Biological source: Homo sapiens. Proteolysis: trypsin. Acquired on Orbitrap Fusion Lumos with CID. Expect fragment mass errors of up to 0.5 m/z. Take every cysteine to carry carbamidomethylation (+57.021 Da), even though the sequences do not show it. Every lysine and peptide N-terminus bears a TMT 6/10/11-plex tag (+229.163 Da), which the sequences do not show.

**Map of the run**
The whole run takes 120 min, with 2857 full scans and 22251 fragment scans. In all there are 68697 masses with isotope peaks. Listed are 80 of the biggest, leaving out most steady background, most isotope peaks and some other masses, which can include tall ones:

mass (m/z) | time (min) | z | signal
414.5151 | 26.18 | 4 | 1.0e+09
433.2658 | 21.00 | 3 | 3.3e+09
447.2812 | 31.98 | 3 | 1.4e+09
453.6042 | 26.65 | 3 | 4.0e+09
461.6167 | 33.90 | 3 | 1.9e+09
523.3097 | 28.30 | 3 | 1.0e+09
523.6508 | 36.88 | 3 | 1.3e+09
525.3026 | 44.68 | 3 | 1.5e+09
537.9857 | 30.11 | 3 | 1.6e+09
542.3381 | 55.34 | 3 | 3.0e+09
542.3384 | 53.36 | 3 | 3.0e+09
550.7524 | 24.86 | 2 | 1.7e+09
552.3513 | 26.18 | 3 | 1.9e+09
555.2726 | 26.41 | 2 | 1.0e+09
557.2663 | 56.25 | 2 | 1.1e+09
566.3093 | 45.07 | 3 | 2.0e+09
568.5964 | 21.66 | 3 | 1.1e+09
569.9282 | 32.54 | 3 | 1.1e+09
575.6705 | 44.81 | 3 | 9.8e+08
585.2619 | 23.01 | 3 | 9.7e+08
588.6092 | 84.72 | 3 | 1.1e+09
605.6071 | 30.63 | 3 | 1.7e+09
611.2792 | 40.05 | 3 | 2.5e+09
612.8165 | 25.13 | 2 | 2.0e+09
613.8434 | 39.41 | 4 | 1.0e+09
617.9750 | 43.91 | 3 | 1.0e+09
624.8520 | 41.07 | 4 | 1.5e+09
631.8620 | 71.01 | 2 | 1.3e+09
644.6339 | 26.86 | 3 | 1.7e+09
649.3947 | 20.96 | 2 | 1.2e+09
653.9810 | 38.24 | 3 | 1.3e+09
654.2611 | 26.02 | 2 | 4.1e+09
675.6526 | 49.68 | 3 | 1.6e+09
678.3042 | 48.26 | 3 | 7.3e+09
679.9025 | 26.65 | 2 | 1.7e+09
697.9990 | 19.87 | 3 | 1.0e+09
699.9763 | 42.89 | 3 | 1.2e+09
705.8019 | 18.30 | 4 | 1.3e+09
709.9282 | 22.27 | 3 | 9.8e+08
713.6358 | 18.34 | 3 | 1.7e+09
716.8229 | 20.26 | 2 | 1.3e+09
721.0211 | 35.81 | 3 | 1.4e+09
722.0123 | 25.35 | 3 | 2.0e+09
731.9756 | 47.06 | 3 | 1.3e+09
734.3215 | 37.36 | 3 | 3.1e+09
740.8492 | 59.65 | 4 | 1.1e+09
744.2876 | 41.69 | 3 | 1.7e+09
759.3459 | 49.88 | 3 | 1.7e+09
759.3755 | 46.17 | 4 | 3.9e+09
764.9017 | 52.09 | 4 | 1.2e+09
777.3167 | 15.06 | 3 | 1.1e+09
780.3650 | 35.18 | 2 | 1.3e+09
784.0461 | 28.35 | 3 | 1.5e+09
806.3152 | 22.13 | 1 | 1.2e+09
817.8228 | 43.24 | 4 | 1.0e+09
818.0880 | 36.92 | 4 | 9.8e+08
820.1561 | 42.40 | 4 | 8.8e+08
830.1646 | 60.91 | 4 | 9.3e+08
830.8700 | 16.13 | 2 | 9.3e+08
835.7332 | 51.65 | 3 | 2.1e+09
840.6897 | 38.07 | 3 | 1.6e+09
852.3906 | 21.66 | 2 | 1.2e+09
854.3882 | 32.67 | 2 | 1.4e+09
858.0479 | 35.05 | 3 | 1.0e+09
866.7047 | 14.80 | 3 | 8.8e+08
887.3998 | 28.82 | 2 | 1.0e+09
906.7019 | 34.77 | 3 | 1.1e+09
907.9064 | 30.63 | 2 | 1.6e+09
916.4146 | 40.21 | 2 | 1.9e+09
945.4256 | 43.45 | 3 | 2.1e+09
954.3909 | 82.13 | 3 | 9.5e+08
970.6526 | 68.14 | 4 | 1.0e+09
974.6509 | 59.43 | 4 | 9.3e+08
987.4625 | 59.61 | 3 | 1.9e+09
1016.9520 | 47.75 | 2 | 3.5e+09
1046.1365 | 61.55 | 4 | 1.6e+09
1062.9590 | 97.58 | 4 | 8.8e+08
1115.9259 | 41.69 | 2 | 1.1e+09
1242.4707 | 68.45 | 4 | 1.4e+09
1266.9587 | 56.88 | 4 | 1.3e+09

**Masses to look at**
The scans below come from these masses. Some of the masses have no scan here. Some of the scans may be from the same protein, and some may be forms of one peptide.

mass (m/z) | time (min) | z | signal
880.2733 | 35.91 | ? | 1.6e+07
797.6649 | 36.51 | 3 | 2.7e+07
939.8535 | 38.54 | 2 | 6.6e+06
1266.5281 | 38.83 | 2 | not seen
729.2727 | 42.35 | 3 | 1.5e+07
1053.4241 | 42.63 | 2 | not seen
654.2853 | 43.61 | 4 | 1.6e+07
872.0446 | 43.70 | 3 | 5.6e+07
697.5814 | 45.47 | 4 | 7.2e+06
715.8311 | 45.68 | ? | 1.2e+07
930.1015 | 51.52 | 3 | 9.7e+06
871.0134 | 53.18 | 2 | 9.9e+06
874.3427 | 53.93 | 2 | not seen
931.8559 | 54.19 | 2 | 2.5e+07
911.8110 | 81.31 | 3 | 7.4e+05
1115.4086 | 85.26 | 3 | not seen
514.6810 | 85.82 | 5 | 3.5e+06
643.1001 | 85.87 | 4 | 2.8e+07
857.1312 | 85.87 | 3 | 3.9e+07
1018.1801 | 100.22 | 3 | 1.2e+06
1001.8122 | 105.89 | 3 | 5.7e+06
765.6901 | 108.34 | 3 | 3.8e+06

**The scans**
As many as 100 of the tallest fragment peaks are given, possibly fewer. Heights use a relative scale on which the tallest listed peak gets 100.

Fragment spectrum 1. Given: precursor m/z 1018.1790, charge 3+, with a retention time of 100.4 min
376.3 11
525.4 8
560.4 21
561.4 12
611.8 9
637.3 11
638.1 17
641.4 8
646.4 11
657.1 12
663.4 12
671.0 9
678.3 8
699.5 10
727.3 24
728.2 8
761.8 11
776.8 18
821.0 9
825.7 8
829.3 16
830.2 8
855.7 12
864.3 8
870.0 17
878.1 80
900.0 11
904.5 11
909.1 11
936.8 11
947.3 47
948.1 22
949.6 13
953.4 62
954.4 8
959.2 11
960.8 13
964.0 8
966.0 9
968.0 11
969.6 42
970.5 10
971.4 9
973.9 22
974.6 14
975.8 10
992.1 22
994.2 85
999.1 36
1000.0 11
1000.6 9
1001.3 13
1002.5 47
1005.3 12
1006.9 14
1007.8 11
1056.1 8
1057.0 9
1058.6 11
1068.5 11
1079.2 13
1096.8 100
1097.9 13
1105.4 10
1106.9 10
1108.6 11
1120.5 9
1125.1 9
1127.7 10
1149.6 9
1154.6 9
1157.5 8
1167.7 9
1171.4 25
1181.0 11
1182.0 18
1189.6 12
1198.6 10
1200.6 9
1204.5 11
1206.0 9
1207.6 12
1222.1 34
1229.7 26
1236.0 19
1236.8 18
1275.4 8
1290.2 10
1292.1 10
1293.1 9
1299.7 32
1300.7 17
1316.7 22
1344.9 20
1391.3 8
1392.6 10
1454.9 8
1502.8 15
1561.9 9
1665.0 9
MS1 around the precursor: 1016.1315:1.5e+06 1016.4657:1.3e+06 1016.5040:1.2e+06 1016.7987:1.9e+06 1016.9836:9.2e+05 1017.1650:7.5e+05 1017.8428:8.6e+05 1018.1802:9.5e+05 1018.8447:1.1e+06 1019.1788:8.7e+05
Assignments: -
Interpretation: not identified

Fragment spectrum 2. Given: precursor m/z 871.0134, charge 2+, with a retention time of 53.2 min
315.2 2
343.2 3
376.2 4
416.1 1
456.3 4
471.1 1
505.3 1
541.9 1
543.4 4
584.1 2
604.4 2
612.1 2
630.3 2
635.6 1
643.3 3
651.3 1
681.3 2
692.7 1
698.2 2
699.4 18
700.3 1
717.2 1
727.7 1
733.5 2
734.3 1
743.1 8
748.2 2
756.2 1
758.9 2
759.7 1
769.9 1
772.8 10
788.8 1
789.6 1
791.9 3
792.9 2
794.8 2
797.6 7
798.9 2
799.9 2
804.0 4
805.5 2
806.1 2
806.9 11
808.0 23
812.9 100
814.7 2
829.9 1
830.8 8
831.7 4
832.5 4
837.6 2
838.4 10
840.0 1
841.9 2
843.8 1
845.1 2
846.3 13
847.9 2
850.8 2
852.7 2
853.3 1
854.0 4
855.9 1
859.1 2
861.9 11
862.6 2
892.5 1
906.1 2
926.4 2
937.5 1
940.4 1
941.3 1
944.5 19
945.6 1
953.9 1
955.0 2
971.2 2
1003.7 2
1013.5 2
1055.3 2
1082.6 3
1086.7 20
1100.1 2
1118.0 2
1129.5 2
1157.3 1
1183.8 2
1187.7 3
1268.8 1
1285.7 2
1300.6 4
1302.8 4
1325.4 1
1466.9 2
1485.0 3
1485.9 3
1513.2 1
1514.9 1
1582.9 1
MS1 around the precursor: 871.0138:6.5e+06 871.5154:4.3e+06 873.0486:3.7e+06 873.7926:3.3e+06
Assignments: 376.2 y1 +K, 733.5 y2 +K, 944.5 y4 +PN, 643.3 y7 2+ +SSS(+79.97), 343.2 b1 +I, 456.3 b2 +I, 543.4 b3 +S, 630.3 b4 +S, 1187.7 y7-H3PO4, 1300.6 y8-H3PO4, 699.4 b5-H3PO4, 315.2 a1, 861.9 precursor-H2O 2+, 700.3 b5-H3PO4 M+1, 734.3 y2 M+1, 945.6 y4 M+1
Interpretation: IISSS(+79.97)PNKK, probability 98%
From: Zinc finger protein 507 (ZNF507, Q8TCN5)

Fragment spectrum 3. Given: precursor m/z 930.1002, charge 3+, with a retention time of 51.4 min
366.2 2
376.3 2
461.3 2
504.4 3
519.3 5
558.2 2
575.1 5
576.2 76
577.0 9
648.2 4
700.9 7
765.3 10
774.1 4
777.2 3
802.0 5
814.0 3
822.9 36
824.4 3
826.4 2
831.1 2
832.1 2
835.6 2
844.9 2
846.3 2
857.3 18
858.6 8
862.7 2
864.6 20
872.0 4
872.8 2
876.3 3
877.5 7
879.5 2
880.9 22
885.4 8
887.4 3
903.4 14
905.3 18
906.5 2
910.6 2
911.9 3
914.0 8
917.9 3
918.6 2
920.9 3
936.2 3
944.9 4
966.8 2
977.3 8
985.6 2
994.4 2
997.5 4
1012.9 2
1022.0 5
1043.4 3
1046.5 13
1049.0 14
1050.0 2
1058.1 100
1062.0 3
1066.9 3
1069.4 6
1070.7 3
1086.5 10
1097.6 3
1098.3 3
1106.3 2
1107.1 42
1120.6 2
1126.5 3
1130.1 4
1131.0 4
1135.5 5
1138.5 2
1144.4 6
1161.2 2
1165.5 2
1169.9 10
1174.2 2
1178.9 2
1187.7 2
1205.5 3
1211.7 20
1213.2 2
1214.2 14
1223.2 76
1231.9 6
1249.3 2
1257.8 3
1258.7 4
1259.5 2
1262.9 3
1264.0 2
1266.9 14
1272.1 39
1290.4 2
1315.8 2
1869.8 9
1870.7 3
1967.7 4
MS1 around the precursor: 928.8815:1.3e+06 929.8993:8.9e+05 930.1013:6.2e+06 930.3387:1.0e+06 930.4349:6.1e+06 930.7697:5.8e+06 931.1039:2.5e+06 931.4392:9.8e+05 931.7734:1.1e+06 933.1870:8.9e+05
Assignments: 519.3 y5, 648.2 y6 +E, 777.2 y7 +E, 977.3 y9 +LS, 1144.4 y10 +S(+79.97), 1107.1 y17 2+, 576.2 b4, 1043.4 b8, 700.9 b9 2+ +K, 765.3 b10 2+ +E, 822.9 b11 2+ +D, 1135.5 b16 2+, 1214.2 b18 2+ +SA, 1272.1 b19 2+ +D, 846.3 y8-H2O, 1046.5 y10-H3PO4, 1290.4 y12-H3PO4, 824.4 y13-H3PO4 2+, 880.9 y14-H3PO4 2+, 944.9 y15-H3PO4 2+, 857.3 b12-H3PO4 2+, 914.0 b13-H3PO4 2+, 1022.0 b15-H3PO4 2+, 1086.5 b16-H3PO4 2+, 1130.1 b17-H3PO4 2+, 1169.9 b17-H2O 2+, 1223.2 b19-H3PO4 2+, 1258.7 b20-H3PO4 2+, 864.6 y13-H2O 2+ or y8, 1058.1 y17-H3PO4 2+ or y16 2+, 577.0 b4 M+1
Interpretation: SSGDPEQIKEDS(+79.97)LSEESADAR, probability 99%
From: Serine/threonine-protein kinase RIO2 (RIOK2, Q9BVS4)

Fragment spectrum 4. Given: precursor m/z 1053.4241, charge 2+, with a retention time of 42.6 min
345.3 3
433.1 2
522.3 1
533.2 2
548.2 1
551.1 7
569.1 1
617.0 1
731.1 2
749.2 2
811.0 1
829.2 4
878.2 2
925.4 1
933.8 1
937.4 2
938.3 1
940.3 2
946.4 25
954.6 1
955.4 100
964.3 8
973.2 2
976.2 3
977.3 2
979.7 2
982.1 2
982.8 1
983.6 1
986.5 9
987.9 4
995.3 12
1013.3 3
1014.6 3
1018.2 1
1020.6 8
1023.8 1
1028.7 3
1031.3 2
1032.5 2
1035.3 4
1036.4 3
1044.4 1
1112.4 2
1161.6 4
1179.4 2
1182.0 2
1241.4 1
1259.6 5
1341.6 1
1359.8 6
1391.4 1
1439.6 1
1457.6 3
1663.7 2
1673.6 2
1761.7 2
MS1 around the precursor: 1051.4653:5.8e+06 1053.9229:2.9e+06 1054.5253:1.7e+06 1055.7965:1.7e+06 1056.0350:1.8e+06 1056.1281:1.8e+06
Assignments: 548.2 y4, 976.2 y7 +FNS(+79.97), 1457.6 y12, 1761.7 y14 +HS(+79.97), 345.3 b1 +D, 1031.3 b7, 1673.6 b12, 1161.6 y10-H3PO4, 1359.8 y12-H3PO4, 1663.7 y14-H3PO4, 551.1 b3-H3PO4, 749.2 b5-H3PO4, 1013.3 b7-H2O, 1032.5 b8-H3PO4
Interpretation: DHS(+79.97)PTPSVFNS(+79.97)DEER, probability 85%; else DHSPT(+79.97)PSVFNS(+79.97)DEER, probability 10%
From: Pre-mRNA 3'-end-processing factor FIP1 (FIP1L1, Q6UN15)

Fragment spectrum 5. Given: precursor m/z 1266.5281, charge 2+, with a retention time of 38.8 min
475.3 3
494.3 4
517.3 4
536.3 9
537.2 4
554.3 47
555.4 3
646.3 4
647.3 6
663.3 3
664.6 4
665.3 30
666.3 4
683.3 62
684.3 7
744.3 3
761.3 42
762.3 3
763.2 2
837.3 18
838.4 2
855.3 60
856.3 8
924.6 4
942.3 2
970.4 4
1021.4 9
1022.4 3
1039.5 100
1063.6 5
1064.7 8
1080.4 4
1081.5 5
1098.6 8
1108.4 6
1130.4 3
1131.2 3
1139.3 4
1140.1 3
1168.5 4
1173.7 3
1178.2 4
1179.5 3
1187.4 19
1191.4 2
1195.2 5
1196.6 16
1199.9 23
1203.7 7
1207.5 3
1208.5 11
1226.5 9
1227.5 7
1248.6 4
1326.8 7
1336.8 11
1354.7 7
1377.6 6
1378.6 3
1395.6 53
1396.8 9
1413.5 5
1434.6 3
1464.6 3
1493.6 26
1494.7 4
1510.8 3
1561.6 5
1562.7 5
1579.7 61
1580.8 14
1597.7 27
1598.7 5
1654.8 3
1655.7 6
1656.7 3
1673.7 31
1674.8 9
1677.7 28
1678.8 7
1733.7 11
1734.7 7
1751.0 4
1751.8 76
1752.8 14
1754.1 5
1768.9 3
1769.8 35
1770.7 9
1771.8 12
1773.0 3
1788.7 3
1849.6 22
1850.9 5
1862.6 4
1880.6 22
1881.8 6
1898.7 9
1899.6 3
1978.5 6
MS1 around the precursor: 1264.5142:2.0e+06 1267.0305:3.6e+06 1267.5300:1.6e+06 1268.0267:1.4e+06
Assignments: 554.3 y5, 683.3 y6 +E, 855.3 y8 +GD, 970.4 y9 +D, 1098.6 y10 +Q, 1493.6 y13 +S(+79.97)VE, 1771.8 y15 +YD, 517.3 b2 +MR, 646.3 b3 +E, 761.3 b4 +D, 924.6 b5 +Y, 1039.5 b6 +D, 1434.6 b9 +S(+79.97)VE, 1562.7 b10 +Q, 1677.7 b11 +D, 1849.6 b13 +GD, 536.3 y5-H2O, 665.3 y6-H2O, 1080.4 y10-H2O, 1081.5 y10-NH3, 1395.6 y13-H3PO4, 1673.7 y15-H3PO4, 1788.7 y16-H3PO4, 744.3 b4-NH3, 1021.4 b6-H2O, 1108.4 b7-H3PO4, 1207.5 b8-H3PO4, 1336.8 b9-H3PO4, 1464.6 b10-H3PO4, 1579.7 b11-H3PO4, 1751.8 b13-H3PO4, 1880.6 b14-H3PO4, 837.3 y8-H2O or y15-H3PO4 2+, 555.4 y5 M+1, 684.3 y6 M+1, 762.3 b4 M+1, 856.3 y8 M+1, 1396.8 y13-H3PO4 M+1, 1494.7 y13 M+1, 1580.8 b11-H3PO4 M+1, 1674.8 y15-H3PO4 M+1, 1678.8 b11 M+1, 1752.8 b13-H3PO4 M+1, 1881.8 b14-H3PO4 M+1
Interpretation: MREDYDS(+79.97)VEQDGDEPGPQR, probability 99%
From: RNA-binding protein 8A (RBM8A, Q9Y5S9)

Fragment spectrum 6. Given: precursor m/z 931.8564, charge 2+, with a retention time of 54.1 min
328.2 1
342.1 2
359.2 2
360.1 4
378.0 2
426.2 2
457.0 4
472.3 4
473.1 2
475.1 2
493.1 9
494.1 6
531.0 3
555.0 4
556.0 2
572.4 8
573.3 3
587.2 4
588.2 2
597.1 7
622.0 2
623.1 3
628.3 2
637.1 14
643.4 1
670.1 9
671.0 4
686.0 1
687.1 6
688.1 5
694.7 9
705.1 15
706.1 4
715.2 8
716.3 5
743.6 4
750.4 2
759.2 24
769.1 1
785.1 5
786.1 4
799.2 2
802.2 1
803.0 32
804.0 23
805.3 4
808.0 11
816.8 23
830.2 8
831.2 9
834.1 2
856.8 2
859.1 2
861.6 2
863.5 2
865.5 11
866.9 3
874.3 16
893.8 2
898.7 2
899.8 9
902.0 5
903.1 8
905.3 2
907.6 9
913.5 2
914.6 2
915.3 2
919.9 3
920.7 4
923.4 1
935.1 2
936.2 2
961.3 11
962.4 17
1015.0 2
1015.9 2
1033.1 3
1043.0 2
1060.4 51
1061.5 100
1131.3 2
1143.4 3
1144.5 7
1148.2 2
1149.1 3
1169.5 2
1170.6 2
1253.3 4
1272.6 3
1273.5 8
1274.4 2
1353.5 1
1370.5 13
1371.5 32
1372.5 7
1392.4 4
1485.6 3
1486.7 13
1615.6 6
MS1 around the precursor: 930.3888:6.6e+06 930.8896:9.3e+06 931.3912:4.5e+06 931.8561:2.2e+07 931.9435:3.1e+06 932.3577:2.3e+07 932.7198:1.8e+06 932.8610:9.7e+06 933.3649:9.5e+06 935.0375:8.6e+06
Assignments: 378.0 y3 +EDD, 493.1 y4 +D, 622.0 y5 +E, 803.0 y6 +T(+79.97), 1033.1 y8 +MV, 1148.2 y9 +D, 472.3 b2 +EL, 587.2 b3 +D, 715.2 b4 +Q, 830.2 b5 +D, 961.3 b6 +M, 1060.4 b7 +V, 1370.5 b9 +T(+79.97)E, 1485.6 b10 +D, 360.1 y3-H2O, 705.1 y6-H3PO4, 785.1 y6-H2O, 935.1 y8-H3PO4, 1143.4 b8-H3PO4, 1272.6 b9-H3PO4, 588.2 b3 M+1, 706.1 y6-H3PO4 M+1, 716.3 b4 M+1, 936.2 y8-H3PO4 M+1
Interpretation: ELDQDMVT(+79.97)EDEDD, probability 99%
From: Bromodomain adjacent to zinc finger domain protein 1A (BAZ1A, Q9NRL2)

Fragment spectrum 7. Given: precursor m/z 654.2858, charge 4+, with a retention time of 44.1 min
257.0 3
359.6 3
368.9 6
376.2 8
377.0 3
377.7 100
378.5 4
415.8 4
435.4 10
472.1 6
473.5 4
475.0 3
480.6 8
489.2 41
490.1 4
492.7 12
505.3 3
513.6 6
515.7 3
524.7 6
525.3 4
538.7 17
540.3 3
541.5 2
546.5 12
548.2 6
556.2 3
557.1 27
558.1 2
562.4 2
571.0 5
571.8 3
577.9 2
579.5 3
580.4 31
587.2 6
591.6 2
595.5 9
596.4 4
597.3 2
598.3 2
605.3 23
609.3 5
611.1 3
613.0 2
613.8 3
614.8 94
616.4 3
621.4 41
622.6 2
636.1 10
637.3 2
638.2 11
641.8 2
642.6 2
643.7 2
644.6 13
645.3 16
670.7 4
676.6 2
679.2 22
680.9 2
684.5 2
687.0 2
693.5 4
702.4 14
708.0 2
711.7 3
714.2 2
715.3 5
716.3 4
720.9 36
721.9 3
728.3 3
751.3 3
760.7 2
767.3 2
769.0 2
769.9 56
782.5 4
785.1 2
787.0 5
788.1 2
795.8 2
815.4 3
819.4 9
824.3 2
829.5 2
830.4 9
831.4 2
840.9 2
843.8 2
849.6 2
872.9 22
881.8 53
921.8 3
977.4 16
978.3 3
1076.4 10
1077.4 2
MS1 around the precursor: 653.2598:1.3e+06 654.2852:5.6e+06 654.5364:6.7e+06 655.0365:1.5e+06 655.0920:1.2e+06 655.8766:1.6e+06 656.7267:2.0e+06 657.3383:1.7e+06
Assignments: 376.2 y1 +K, 377.7 y5 2+, 435.4 y6 2+ +D, 492.7 y7 2+ +D, 557.1 y8 2+ +E, 614.8 y9 2+ +D, 679.2 y10 2+ +E, 769.9 y11 2+ +T(+79.97), 819.4 y12 2+ +V, 546.5 y12 3+, 587.2 b3 +ELD, 830.4 b5 +QD, 977.4 b6 +M(+15.99), 489.2 b6 2+, 1076.4 b7 +V, 538.7 b7 2+, 720.9 y11-H3PO4 2+, 645.3 b9-H3PO4 2+, 702.4 b10-H3PO4 2+, 881.8 b13-H3PO4 2+, 831.4 b5 M+1, 978.3 b6 M+1, 1077.4 b7 M+1
Interpretation: ELDQDM(+15.99)VT(+79.97)EDEDDPGSHK, probability 99%
From: Bromodomain adjacent to zinc finger domain protein 1A (BAZ1A, Q9NRL2)

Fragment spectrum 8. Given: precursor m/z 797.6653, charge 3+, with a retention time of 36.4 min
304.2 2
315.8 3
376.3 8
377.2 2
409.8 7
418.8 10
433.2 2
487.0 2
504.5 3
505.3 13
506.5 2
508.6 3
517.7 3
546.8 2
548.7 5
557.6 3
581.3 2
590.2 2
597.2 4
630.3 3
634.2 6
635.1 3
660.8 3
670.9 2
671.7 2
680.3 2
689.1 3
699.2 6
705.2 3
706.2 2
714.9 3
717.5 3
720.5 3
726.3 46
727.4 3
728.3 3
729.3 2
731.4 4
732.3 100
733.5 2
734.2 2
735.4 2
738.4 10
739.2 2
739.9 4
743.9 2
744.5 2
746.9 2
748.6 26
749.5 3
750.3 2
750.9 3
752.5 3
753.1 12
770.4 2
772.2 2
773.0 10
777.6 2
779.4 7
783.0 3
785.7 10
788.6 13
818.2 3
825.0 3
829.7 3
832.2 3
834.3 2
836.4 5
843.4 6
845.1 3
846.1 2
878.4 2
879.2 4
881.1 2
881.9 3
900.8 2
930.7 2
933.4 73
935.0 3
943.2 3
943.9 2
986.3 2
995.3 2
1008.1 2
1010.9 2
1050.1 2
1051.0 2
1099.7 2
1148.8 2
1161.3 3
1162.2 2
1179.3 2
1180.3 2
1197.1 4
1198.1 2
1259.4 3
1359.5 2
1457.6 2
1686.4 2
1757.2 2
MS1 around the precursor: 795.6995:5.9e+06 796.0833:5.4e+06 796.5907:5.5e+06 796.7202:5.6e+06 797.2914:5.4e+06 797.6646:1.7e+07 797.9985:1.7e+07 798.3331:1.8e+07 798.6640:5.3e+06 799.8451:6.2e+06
Assignments: 304.2 y2 +ER, 433.2 y3 +E, 590.2 y10 2+, 1457.6 y12 +PT(+79.97), 630.3 b3 +ERD, 748.6 b10 2+, 731.4 y6-H2O, 732.3 y6-NH3, 878.4 y7-H2O, 836.4 b5-H3PO4, 418.8 b5-H3PO4 2+, 933.4 b6-H3PO4, 773.0 b11-H3PO4 2+
Interpretation: ERDHS(+79.97)PT(+79.97)PSVFNSDEER, probability 65%; else ERDHS(+79.97)PTPS(+79.97)VFNSDEER, probability 35%
From: Pre-mRNA 3'-end-processing factor FIP1 (FIP1L1, Q6UN15)

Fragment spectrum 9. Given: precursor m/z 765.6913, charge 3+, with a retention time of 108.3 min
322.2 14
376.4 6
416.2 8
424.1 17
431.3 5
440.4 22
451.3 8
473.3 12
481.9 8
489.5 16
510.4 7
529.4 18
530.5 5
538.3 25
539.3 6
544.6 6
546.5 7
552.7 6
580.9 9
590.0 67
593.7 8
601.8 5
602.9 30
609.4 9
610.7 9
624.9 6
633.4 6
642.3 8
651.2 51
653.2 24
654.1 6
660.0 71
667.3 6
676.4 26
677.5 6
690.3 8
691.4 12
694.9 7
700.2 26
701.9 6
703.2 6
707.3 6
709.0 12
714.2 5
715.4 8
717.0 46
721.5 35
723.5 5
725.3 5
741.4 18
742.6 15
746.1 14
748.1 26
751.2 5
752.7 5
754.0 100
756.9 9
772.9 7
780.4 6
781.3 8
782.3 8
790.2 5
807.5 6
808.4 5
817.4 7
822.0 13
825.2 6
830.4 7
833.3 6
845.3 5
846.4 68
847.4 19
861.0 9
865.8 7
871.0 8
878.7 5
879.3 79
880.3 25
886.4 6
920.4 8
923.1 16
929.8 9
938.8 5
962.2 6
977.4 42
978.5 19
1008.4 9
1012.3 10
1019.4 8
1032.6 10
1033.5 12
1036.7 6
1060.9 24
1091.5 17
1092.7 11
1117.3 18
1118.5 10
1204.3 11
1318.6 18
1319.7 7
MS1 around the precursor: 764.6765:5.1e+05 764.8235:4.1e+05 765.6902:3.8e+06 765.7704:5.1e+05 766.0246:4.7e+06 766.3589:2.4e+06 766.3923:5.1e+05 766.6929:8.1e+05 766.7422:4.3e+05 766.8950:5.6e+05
Assignments: 322.2 y2 +FR, 451.3 y3 +E, 538.3 y4 +S, 653.2 y5 +D, 879.3 y7 +PE, 1117.3 y9 +GT(+79.97), 1204.3 y10 +S, 602.9 y10 2+, 725.3 y12 2+ +MN, 416.2 b2 +SV, 529.4 b3 +L, 846.4 b6 +FGL, 977.4 b7 +M, 1091.5 b8 +N, 590.0 b9 2+ +S, 709.0 b11 2+ +GT(+79.97), 822.0 b13 2+ +PE, 923.1 b15 2+ +DS, 1060.9 b17 2+ +EF, 962.2 y8-H3PO4, 481.9 y8-H3PO4 2+, 1019.4 y9-H3PO4, 510.4 y9-H3PO4 2+, 610.7 y11-H3PO4 2+, 715.4 b5-H2O, 580.9 b9-H2O 2+, 609.4 b10-H2O 2+, 830.4 b14-H3PO4 2+, 1012.3 b17-H3PO4 2+, 660.0 y11 2+ or b11-H3PO4 2+, 676.4 b4 or y12-H3PO4 2+, 1318.6 b11-H3PO4 or y11, 530.5 b3 M+1, 539.3 y4 M+1, 654.1 y5 M+1, 847.4 b6 M+1, 880.3 y7 M+1, 978.5 b7 M+1, 1118.5 y9 M+1
Interpretation: SVLFGLMNSGT(+79.97)PEDSEFR, probability 90%; else SVLFGLMNS(+79.97)GTPEDSEFR, probability 5%
From: Serine/threonine-protein kinase haspin (HASPIN, Q8TF76)

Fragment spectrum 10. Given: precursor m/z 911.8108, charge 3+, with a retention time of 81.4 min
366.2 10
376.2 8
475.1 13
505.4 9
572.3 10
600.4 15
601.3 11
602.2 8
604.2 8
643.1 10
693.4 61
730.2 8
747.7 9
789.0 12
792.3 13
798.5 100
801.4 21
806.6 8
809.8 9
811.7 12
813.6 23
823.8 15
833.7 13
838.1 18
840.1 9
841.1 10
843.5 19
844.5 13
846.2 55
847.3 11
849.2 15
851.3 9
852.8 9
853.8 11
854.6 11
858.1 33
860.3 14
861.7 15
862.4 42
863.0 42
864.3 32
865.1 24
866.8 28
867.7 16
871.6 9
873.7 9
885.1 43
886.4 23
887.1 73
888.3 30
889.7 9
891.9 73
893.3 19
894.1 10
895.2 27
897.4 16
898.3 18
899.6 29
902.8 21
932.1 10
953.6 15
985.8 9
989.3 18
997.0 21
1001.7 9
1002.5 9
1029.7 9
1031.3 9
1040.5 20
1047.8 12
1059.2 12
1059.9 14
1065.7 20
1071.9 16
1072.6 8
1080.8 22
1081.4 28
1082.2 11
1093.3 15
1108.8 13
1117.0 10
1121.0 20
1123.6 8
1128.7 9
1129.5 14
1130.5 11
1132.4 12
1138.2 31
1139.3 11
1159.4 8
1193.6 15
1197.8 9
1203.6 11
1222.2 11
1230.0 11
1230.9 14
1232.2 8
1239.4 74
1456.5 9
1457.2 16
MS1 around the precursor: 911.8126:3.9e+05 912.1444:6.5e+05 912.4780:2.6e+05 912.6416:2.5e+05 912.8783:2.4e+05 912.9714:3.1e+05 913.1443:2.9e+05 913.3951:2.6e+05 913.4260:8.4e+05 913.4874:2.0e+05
Assignments: 376.2 y1 +K, 1132.4 y9, 693.4 y11 2+ +PR, 798.5 y13 2+ +PL, 1081.4 y19 2+, 475.1 b2 +MN, 643.1 b4 +PA, 730.2 b5 +S, 858.1 b7 +GA, 1138.2 b9 +LS(+79.97), 801.4 b13 2+, 985.8 b17 2+, 1139.3 b9 M+1
Interpretation: MNPASGALS(+79.97)PLPRPNGTANTTK, probability 75%; else MNPAS(+79.97)GALSPLPRPNGTANTTK, probability 5%
From: AMMECR1-like protein (AMMECR1L, Q6DCA0)

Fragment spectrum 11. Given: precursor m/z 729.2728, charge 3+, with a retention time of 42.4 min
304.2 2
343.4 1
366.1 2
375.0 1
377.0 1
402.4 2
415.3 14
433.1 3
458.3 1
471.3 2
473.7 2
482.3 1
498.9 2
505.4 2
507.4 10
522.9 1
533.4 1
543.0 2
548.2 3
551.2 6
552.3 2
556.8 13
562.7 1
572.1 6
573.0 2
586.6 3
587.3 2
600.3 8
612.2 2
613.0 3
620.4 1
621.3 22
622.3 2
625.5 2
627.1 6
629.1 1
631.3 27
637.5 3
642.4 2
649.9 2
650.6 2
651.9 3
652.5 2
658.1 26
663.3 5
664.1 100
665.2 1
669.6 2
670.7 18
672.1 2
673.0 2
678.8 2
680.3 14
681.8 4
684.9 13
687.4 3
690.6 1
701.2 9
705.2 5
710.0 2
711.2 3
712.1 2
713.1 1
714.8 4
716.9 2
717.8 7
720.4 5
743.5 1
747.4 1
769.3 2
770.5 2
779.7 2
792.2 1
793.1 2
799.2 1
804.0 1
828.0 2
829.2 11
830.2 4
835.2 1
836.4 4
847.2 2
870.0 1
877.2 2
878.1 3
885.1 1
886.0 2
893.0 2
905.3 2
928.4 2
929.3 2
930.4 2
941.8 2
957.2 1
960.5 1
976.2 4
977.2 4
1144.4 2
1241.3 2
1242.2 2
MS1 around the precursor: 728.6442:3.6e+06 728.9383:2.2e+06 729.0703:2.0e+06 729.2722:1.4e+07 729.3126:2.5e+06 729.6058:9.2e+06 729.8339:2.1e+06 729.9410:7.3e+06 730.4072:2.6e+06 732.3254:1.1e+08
Assignments: 304.2 y2 +ER, 433.1 y3 +E, 548.2 y4 +D, 829.2 y6 +NS(+79.97), 976.2 y7 +F, 1242.2 y9 +S(+79.97)V, 1144.4 y9-H3PO4, 551.2 b3-H3PO4, 631.3 b3-H2O, 507.4 b7-H3PO4 2+, 687.4 b10-H3PO4 2+, 893.0 b13-H3PO4 2+, 552.3 b3-H3PO4 M+1, 830.2 y6 M+1
Interpretation: DHS(+79.97)PTPS(+79.97)VFNS(+79.97)DEER, probability 80%; else DHSPT(+79.97)PS(+79.97)VFNS(+79.97)DEER, probability 10%; else DHS(+79.97)PT(+79.97)PSVFNS(+79.97)DEER, probability 5%
From: Pre-mRNA 3'-end-processing factor FIP1 (FIP1L1, Q6UN15)

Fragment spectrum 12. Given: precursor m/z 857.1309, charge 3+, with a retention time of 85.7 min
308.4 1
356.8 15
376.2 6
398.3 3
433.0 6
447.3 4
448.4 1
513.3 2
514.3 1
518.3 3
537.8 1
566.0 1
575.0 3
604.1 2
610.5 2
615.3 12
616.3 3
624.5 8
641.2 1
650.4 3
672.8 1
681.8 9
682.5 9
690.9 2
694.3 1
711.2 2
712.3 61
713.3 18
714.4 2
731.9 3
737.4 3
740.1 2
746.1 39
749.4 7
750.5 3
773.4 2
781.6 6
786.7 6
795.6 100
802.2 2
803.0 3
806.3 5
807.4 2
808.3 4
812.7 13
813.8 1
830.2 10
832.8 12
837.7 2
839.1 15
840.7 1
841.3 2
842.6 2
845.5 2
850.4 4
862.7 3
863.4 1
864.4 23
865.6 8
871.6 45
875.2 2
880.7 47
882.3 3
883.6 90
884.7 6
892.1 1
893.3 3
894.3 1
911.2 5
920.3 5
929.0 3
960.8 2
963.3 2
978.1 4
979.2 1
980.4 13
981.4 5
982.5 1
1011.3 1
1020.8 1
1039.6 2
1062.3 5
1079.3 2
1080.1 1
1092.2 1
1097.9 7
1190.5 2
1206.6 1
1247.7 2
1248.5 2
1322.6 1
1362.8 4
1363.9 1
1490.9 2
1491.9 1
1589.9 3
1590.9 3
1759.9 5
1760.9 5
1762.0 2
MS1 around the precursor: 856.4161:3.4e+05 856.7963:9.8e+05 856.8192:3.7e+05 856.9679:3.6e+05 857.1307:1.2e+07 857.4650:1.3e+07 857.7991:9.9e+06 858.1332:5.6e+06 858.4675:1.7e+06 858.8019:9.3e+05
Assignments: 376.2 y1 +K, 518.3 y3 +AA, 615.3 y4 +P, 712.3 y5 +P, 356.8 y5 2+, 893.3 y6 +T(+79.97), 980.4 y7 +S, 513.3 b3 +LGL, 650.4 b4 +H, 749.4 b5 +V, 850.4 b6 +T, 1247.7 b10, 624.5 b10 2+, 1362.8 b11 +D, 681.8 b11 2+, 746.1 b12 2+ +Q, 1589.9 b13 +V, 795.6 b13 2+, 839.1 b14 2+ +S, 398.3 y6-H3PO4 2+, 882.3 y7-H3PO4, 1190.5 y9-NH3, 830.2 b14-H2O 2+, 1759.9 b15-H3PO4, 880.7 b15-H3PO4 2+, 929.0 b16-H3PO4 2+, 616.3 y4 M+1, 713.3 y5 M+1, 750.5 b5 M+1, 894.3 y6 M+1, 1363.9 b11 M+1, 1590.9 b13 M+1, 1760.9 b15-H3PO4 M+1
Interpretation: LGLHVTPSNVDQVST(+79.97)PPAAK, probability 98%
From: Bromodomain adjacent to zinc finger domain protein 1A (BAZ1A, Q9NRL2)

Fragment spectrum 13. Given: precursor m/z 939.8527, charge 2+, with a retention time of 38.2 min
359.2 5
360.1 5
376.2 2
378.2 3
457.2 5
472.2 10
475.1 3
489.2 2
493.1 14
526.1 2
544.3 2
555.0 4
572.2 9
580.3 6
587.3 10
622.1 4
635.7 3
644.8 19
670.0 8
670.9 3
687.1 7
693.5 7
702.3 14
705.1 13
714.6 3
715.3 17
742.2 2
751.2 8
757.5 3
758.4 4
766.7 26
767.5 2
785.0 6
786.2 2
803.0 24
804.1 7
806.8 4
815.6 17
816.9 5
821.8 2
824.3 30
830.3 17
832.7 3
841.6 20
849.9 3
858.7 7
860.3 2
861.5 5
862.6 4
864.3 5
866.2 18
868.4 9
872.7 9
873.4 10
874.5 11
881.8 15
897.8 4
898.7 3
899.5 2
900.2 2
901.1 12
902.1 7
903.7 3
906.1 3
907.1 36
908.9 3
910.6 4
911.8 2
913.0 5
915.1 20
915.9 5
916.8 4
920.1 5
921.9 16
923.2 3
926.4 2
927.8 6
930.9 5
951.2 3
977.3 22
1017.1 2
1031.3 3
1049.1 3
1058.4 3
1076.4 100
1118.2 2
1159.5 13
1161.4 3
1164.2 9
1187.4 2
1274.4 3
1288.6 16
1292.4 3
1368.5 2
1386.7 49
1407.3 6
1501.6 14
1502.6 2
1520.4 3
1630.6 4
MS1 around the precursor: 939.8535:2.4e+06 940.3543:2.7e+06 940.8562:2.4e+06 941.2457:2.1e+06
Relative to scan 6, the neutral mass is about 15.99 Da heavier. Shared peaks include scan 6's b2, b3, b4, b5, y3, y4, y5 and y6. Shifted by that mass: scan 6's b6 to 977.3, b7 to 1076.4, b9 to 1386.7, b10 to 1501.6, y9 to 1164.2.
Assignments: 378.2 y3 +EDD, 493.1 y4 +D, 622.1 y5 +E, 803.0 y6 +T(+79.97), 1164.2 y9 +DM(+15.99)V, 1292.4 y10 +Q, 1407.3 y11 +D, 1520.4 y12 +L, 359.2 b1 +E, 472.2 b2 +L, 587.3 b3 +D, 715.3 b4 +Q, 830.3 b5 +D, 977.3 b6 +M(+15.99), 1076.4 b7 +V, 1386.7 b9 +T(+79.97)E, 1501.6 b10 +D, 1630.6 b11 +E, 475.1 y4-H2O, 705.1 y6-H3PO4, 951.2 y8-H3PO4, 1031.3 y8-H2O, 1274.4 y10-H2O, 1058.4 b7-H2O, 1159.5 b8-H3PO4, 1288.6 b9-H3PO4, 1368.5 b9-H2O, 930.9 precursor-H2O 2+, 804.1 y6 M+1, 1502.6 b10 M+1
Interpretation: ELDQDM(+15.99)VT(+79.97)EDEDD, probability 99%
From: Bromodomain adjacent to zinc finger domain protein 1A (BAZ1A, Q9NRL2)

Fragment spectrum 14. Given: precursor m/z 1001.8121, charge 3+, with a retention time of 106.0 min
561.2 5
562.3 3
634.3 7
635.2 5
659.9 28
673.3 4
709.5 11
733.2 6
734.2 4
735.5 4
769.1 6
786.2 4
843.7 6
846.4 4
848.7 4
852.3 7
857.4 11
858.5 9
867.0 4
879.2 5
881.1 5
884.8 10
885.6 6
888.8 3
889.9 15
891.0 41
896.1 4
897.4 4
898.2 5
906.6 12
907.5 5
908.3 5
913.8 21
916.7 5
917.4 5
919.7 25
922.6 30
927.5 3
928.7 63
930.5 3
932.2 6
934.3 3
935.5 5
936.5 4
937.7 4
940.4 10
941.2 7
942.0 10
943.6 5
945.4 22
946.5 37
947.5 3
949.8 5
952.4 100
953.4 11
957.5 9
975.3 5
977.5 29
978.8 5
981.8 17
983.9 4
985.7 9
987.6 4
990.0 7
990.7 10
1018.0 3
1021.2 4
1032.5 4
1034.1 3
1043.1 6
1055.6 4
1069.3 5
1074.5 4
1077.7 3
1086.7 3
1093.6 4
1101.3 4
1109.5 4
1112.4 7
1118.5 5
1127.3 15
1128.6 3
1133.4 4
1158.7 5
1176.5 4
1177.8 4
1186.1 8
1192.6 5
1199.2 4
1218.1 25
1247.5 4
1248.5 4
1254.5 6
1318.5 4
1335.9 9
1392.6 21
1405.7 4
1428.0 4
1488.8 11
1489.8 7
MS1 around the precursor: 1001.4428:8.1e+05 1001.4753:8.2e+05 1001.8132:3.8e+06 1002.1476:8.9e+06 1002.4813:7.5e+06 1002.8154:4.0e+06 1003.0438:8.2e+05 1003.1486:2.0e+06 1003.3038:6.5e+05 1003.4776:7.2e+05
Assignments: 634.3 y5, 919.7 y8 +SVV, 1192.6 y11 +SVS, 709.5 y13 2+ +PQ, 561.2 b3 +TET, 846.4 b6 +PST, 945.4 b7 +V, 1032.5 b8 +S, 1247.5 b10 +TN, 659.9 b11 2+ +A, 1405.7 b12 +S, 906.6 b15 2+ +T(+79.97)PQ, 1335.9 b23 2+, 1392.6 b24 2+ +L, 977.5 y18-H2O 2+, 1488.8 b13-H3PO4, 857.4 b15-H3PO4 2+, 990.7 b17-H2O 2+, 1127.3 b20-H2O 2+, 1489.8 b13-H3PO4 M+1
Interpretation: TETPSTVSTNAST(+79.97)PQSVSSVVHYLAM, probability 90%; else TETPSTVSTNAS(+79.97)TPQSVSSVVHYLAM, probability 5%
From: Bromodomain adjacent to zinc finger domain protein 1A (BAZ1A, Q9NRL2)

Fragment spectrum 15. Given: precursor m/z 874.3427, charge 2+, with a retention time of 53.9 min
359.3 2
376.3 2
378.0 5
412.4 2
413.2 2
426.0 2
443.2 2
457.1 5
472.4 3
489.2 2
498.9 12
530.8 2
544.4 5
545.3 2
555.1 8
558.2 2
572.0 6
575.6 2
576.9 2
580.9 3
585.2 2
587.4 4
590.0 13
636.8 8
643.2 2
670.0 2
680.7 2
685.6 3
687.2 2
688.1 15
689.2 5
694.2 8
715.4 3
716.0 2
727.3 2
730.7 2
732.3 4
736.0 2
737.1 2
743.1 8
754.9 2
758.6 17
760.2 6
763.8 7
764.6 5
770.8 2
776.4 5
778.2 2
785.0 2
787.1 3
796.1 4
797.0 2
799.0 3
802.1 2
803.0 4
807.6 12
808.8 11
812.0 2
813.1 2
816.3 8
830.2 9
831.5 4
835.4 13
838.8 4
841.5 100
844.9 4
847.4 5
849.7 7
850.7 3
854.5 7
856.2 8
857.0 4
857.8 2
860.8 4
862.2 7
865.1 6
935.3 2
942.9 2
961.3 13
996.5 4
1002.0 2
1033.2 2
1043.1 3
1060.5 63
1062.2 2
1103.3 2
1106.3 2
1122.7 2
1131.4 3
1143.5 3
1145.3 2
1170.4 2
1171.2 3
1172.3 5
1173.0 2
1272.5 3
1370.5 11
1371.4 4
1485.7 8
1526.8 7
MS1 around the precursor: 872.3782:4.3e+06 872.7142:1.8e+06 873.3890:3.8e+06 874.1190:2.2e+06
Relative to scan 6, this peptide measures about 115.03 Da lighter. Recurring here: that scan's b2, b3, b4, b5, b6, b7, b9 and b10. Shifted by that mass: that scan's y4 to 378.0 (y3 here), y6 to 688.1 (y5 here), y9 to 1033.2 (y8 here).
Assignments: 378.0 y3 +DED, 688.1 y5 +T(+79.97)E, 787.1 y6 +V, 1033.2 y8 +DM, 472.4 b2 +EL, 587.4 b3 +D, 715.4 b4 +Q, 830.2 b5 +D, 961.3 b6 +M, 1060.5 b7 +V, 1370.5 b9 +T(+79.97)E, 1485.7 b10 +D, 590.0 y5-H3PO4, 935.3 y8-H3PO4, 1143.5 b8-H3PO4, 1272.5 b9-H3PO4, 687.2 a4
Interpretation: ELDQDMVT(+79.97)EDED, probability 99%
From: Bromodomain adjacent to zinc finger domain protein 1A (BAZ1A, Q9NRL2)

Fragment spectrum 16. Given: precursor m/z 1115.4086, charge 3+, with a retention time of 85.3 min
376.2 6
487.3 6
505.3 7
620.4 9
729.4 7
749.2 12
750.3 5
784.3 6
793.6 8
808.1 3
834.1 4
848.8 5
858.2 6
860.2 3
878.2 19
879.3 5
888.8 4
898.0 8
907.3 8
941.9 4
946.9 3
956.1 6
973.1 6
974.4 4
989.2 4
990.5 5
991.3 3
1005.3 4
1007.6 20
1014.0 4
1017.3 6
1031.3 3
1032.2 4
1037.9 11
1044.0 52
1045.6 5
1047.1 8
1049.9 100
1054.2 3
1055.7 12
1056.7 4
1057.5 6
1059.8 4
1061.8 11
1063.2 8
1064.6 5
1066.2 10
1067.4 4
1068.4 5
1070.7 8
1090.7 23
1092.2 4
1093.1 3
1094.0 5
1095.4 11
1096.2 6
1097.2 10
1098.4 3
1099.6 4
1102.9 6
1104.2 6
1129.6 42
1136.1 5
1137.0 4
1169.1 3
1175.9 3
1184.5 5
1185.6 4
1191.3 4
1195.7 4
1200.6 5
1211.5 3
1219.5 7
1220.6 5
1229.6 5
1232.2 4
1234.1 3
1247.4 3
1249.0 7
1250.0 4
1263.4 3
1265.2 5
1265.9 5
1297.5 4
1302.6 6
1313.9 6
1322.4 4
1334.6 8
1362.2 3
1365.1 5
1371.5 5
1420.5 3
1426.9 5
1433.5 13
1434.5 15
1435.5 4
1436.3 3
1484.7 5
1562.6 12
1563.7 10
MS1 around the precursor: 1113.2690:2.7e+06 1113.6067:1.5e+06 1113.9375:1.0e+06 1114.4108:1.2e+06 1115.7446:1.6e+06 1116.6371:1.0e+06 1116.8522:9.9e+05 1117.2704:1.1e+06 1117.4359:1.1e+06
Assignments: -
Interpretation: no reliable match

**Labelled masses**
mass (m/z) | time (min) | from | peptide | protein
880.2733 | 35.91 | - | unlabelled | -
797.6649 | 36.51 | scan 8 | ERDHS(+79.97)PT(+79.97)PSVFNSDEER (site uncertain) | FIP1L1
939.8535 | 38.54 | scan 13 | ELDQDM(+15.99)VT(+79.97)EDEDD | BAZ1A
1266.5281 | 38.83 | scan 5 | MREDYDS(+79.97)VEQDGDEPGPQR | RBM8A
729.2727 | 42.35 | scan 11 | DHS(+79.97)PTPS(+79.97)VFNS(+79.97)DEER (site uncertain) | FIP1L1
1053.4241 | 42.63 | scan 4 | DHS(+79.97)PTPSVFNS(+79.97)DEER (site uncertain) | FIP1L1
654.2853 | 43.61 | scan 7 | ELDQDM(+15.99)VT(+79.97)EDEDDPGSHK | BAZ1A
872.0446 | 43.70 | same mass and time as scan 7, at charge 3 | ELDQDM(+15.99)VT(+79.97)EDEDDPGSHK | BAZ1A
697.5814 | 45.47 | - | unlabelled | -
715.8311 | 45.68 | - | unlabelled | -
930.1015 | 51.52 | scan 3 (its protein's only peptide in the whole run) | SSGDPEQIKEDS(+79.97)LSEESADAR | RIOK2 (rests on one peptide)
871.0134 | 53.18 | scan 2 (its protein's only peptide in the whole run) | IISSS(+79.97)PNKK | ZNF507 (rests on one peptide)
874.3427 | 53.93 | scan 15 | ELDQDMVT(+79.97)EDED | BAZ1A
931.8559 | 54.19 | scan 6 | ELDQDMVT(+79.97)EDEDD | BAZ1A
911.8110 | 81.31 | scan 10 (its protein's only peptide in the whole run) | MNPASGALS(+79.97)PLPRPNGTANTTK (site uncertain) | AMMECR1L (rests on one peptide)
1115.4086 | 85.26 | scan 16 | unlabelled | -
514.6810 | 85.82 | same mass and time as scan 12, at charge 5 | LGLHVTPSNVDQVST(+79.97)PPAAK | BAZ1A
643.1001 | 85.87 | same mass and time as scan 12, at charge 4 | LGLHVTPSNVDQVST(+79.97)PPAAK | BAZ1A
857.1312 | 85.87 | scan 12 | LGLHVTPSNVDQVST(+79.97)PPAAK | BAZ1A
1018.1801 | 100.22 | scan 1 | unlabelled | -
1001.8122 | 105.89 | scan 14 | TETPSTVSTNAST(+79.97)PQSVSSVVHYLAM (site uncertain) | BAZ1A
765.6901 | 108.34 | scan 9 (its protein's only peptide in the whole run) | SVLFGLMNSGT(+79.97)PEDSEFR (site uncertain) | HASPIN (rests on one peptide)

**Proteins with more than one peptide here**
- Scans 4, 8 and 11: 2 peptides of Pre-mRNA 3'-end-processing factor FIP1 (FIP1L1, Q6UN15). These scans cover residues 488-504 of its 594 residues.
- Scans 6, 7, 12, 13, 14 and 15: 5 peptides of Bromodomain adjacent to zinc finger domain protein 1A (BAZ1A, Q9NRL2). These scans cover residues 724-741, 1057-1082 and 1533-1552 of its 1556 residues.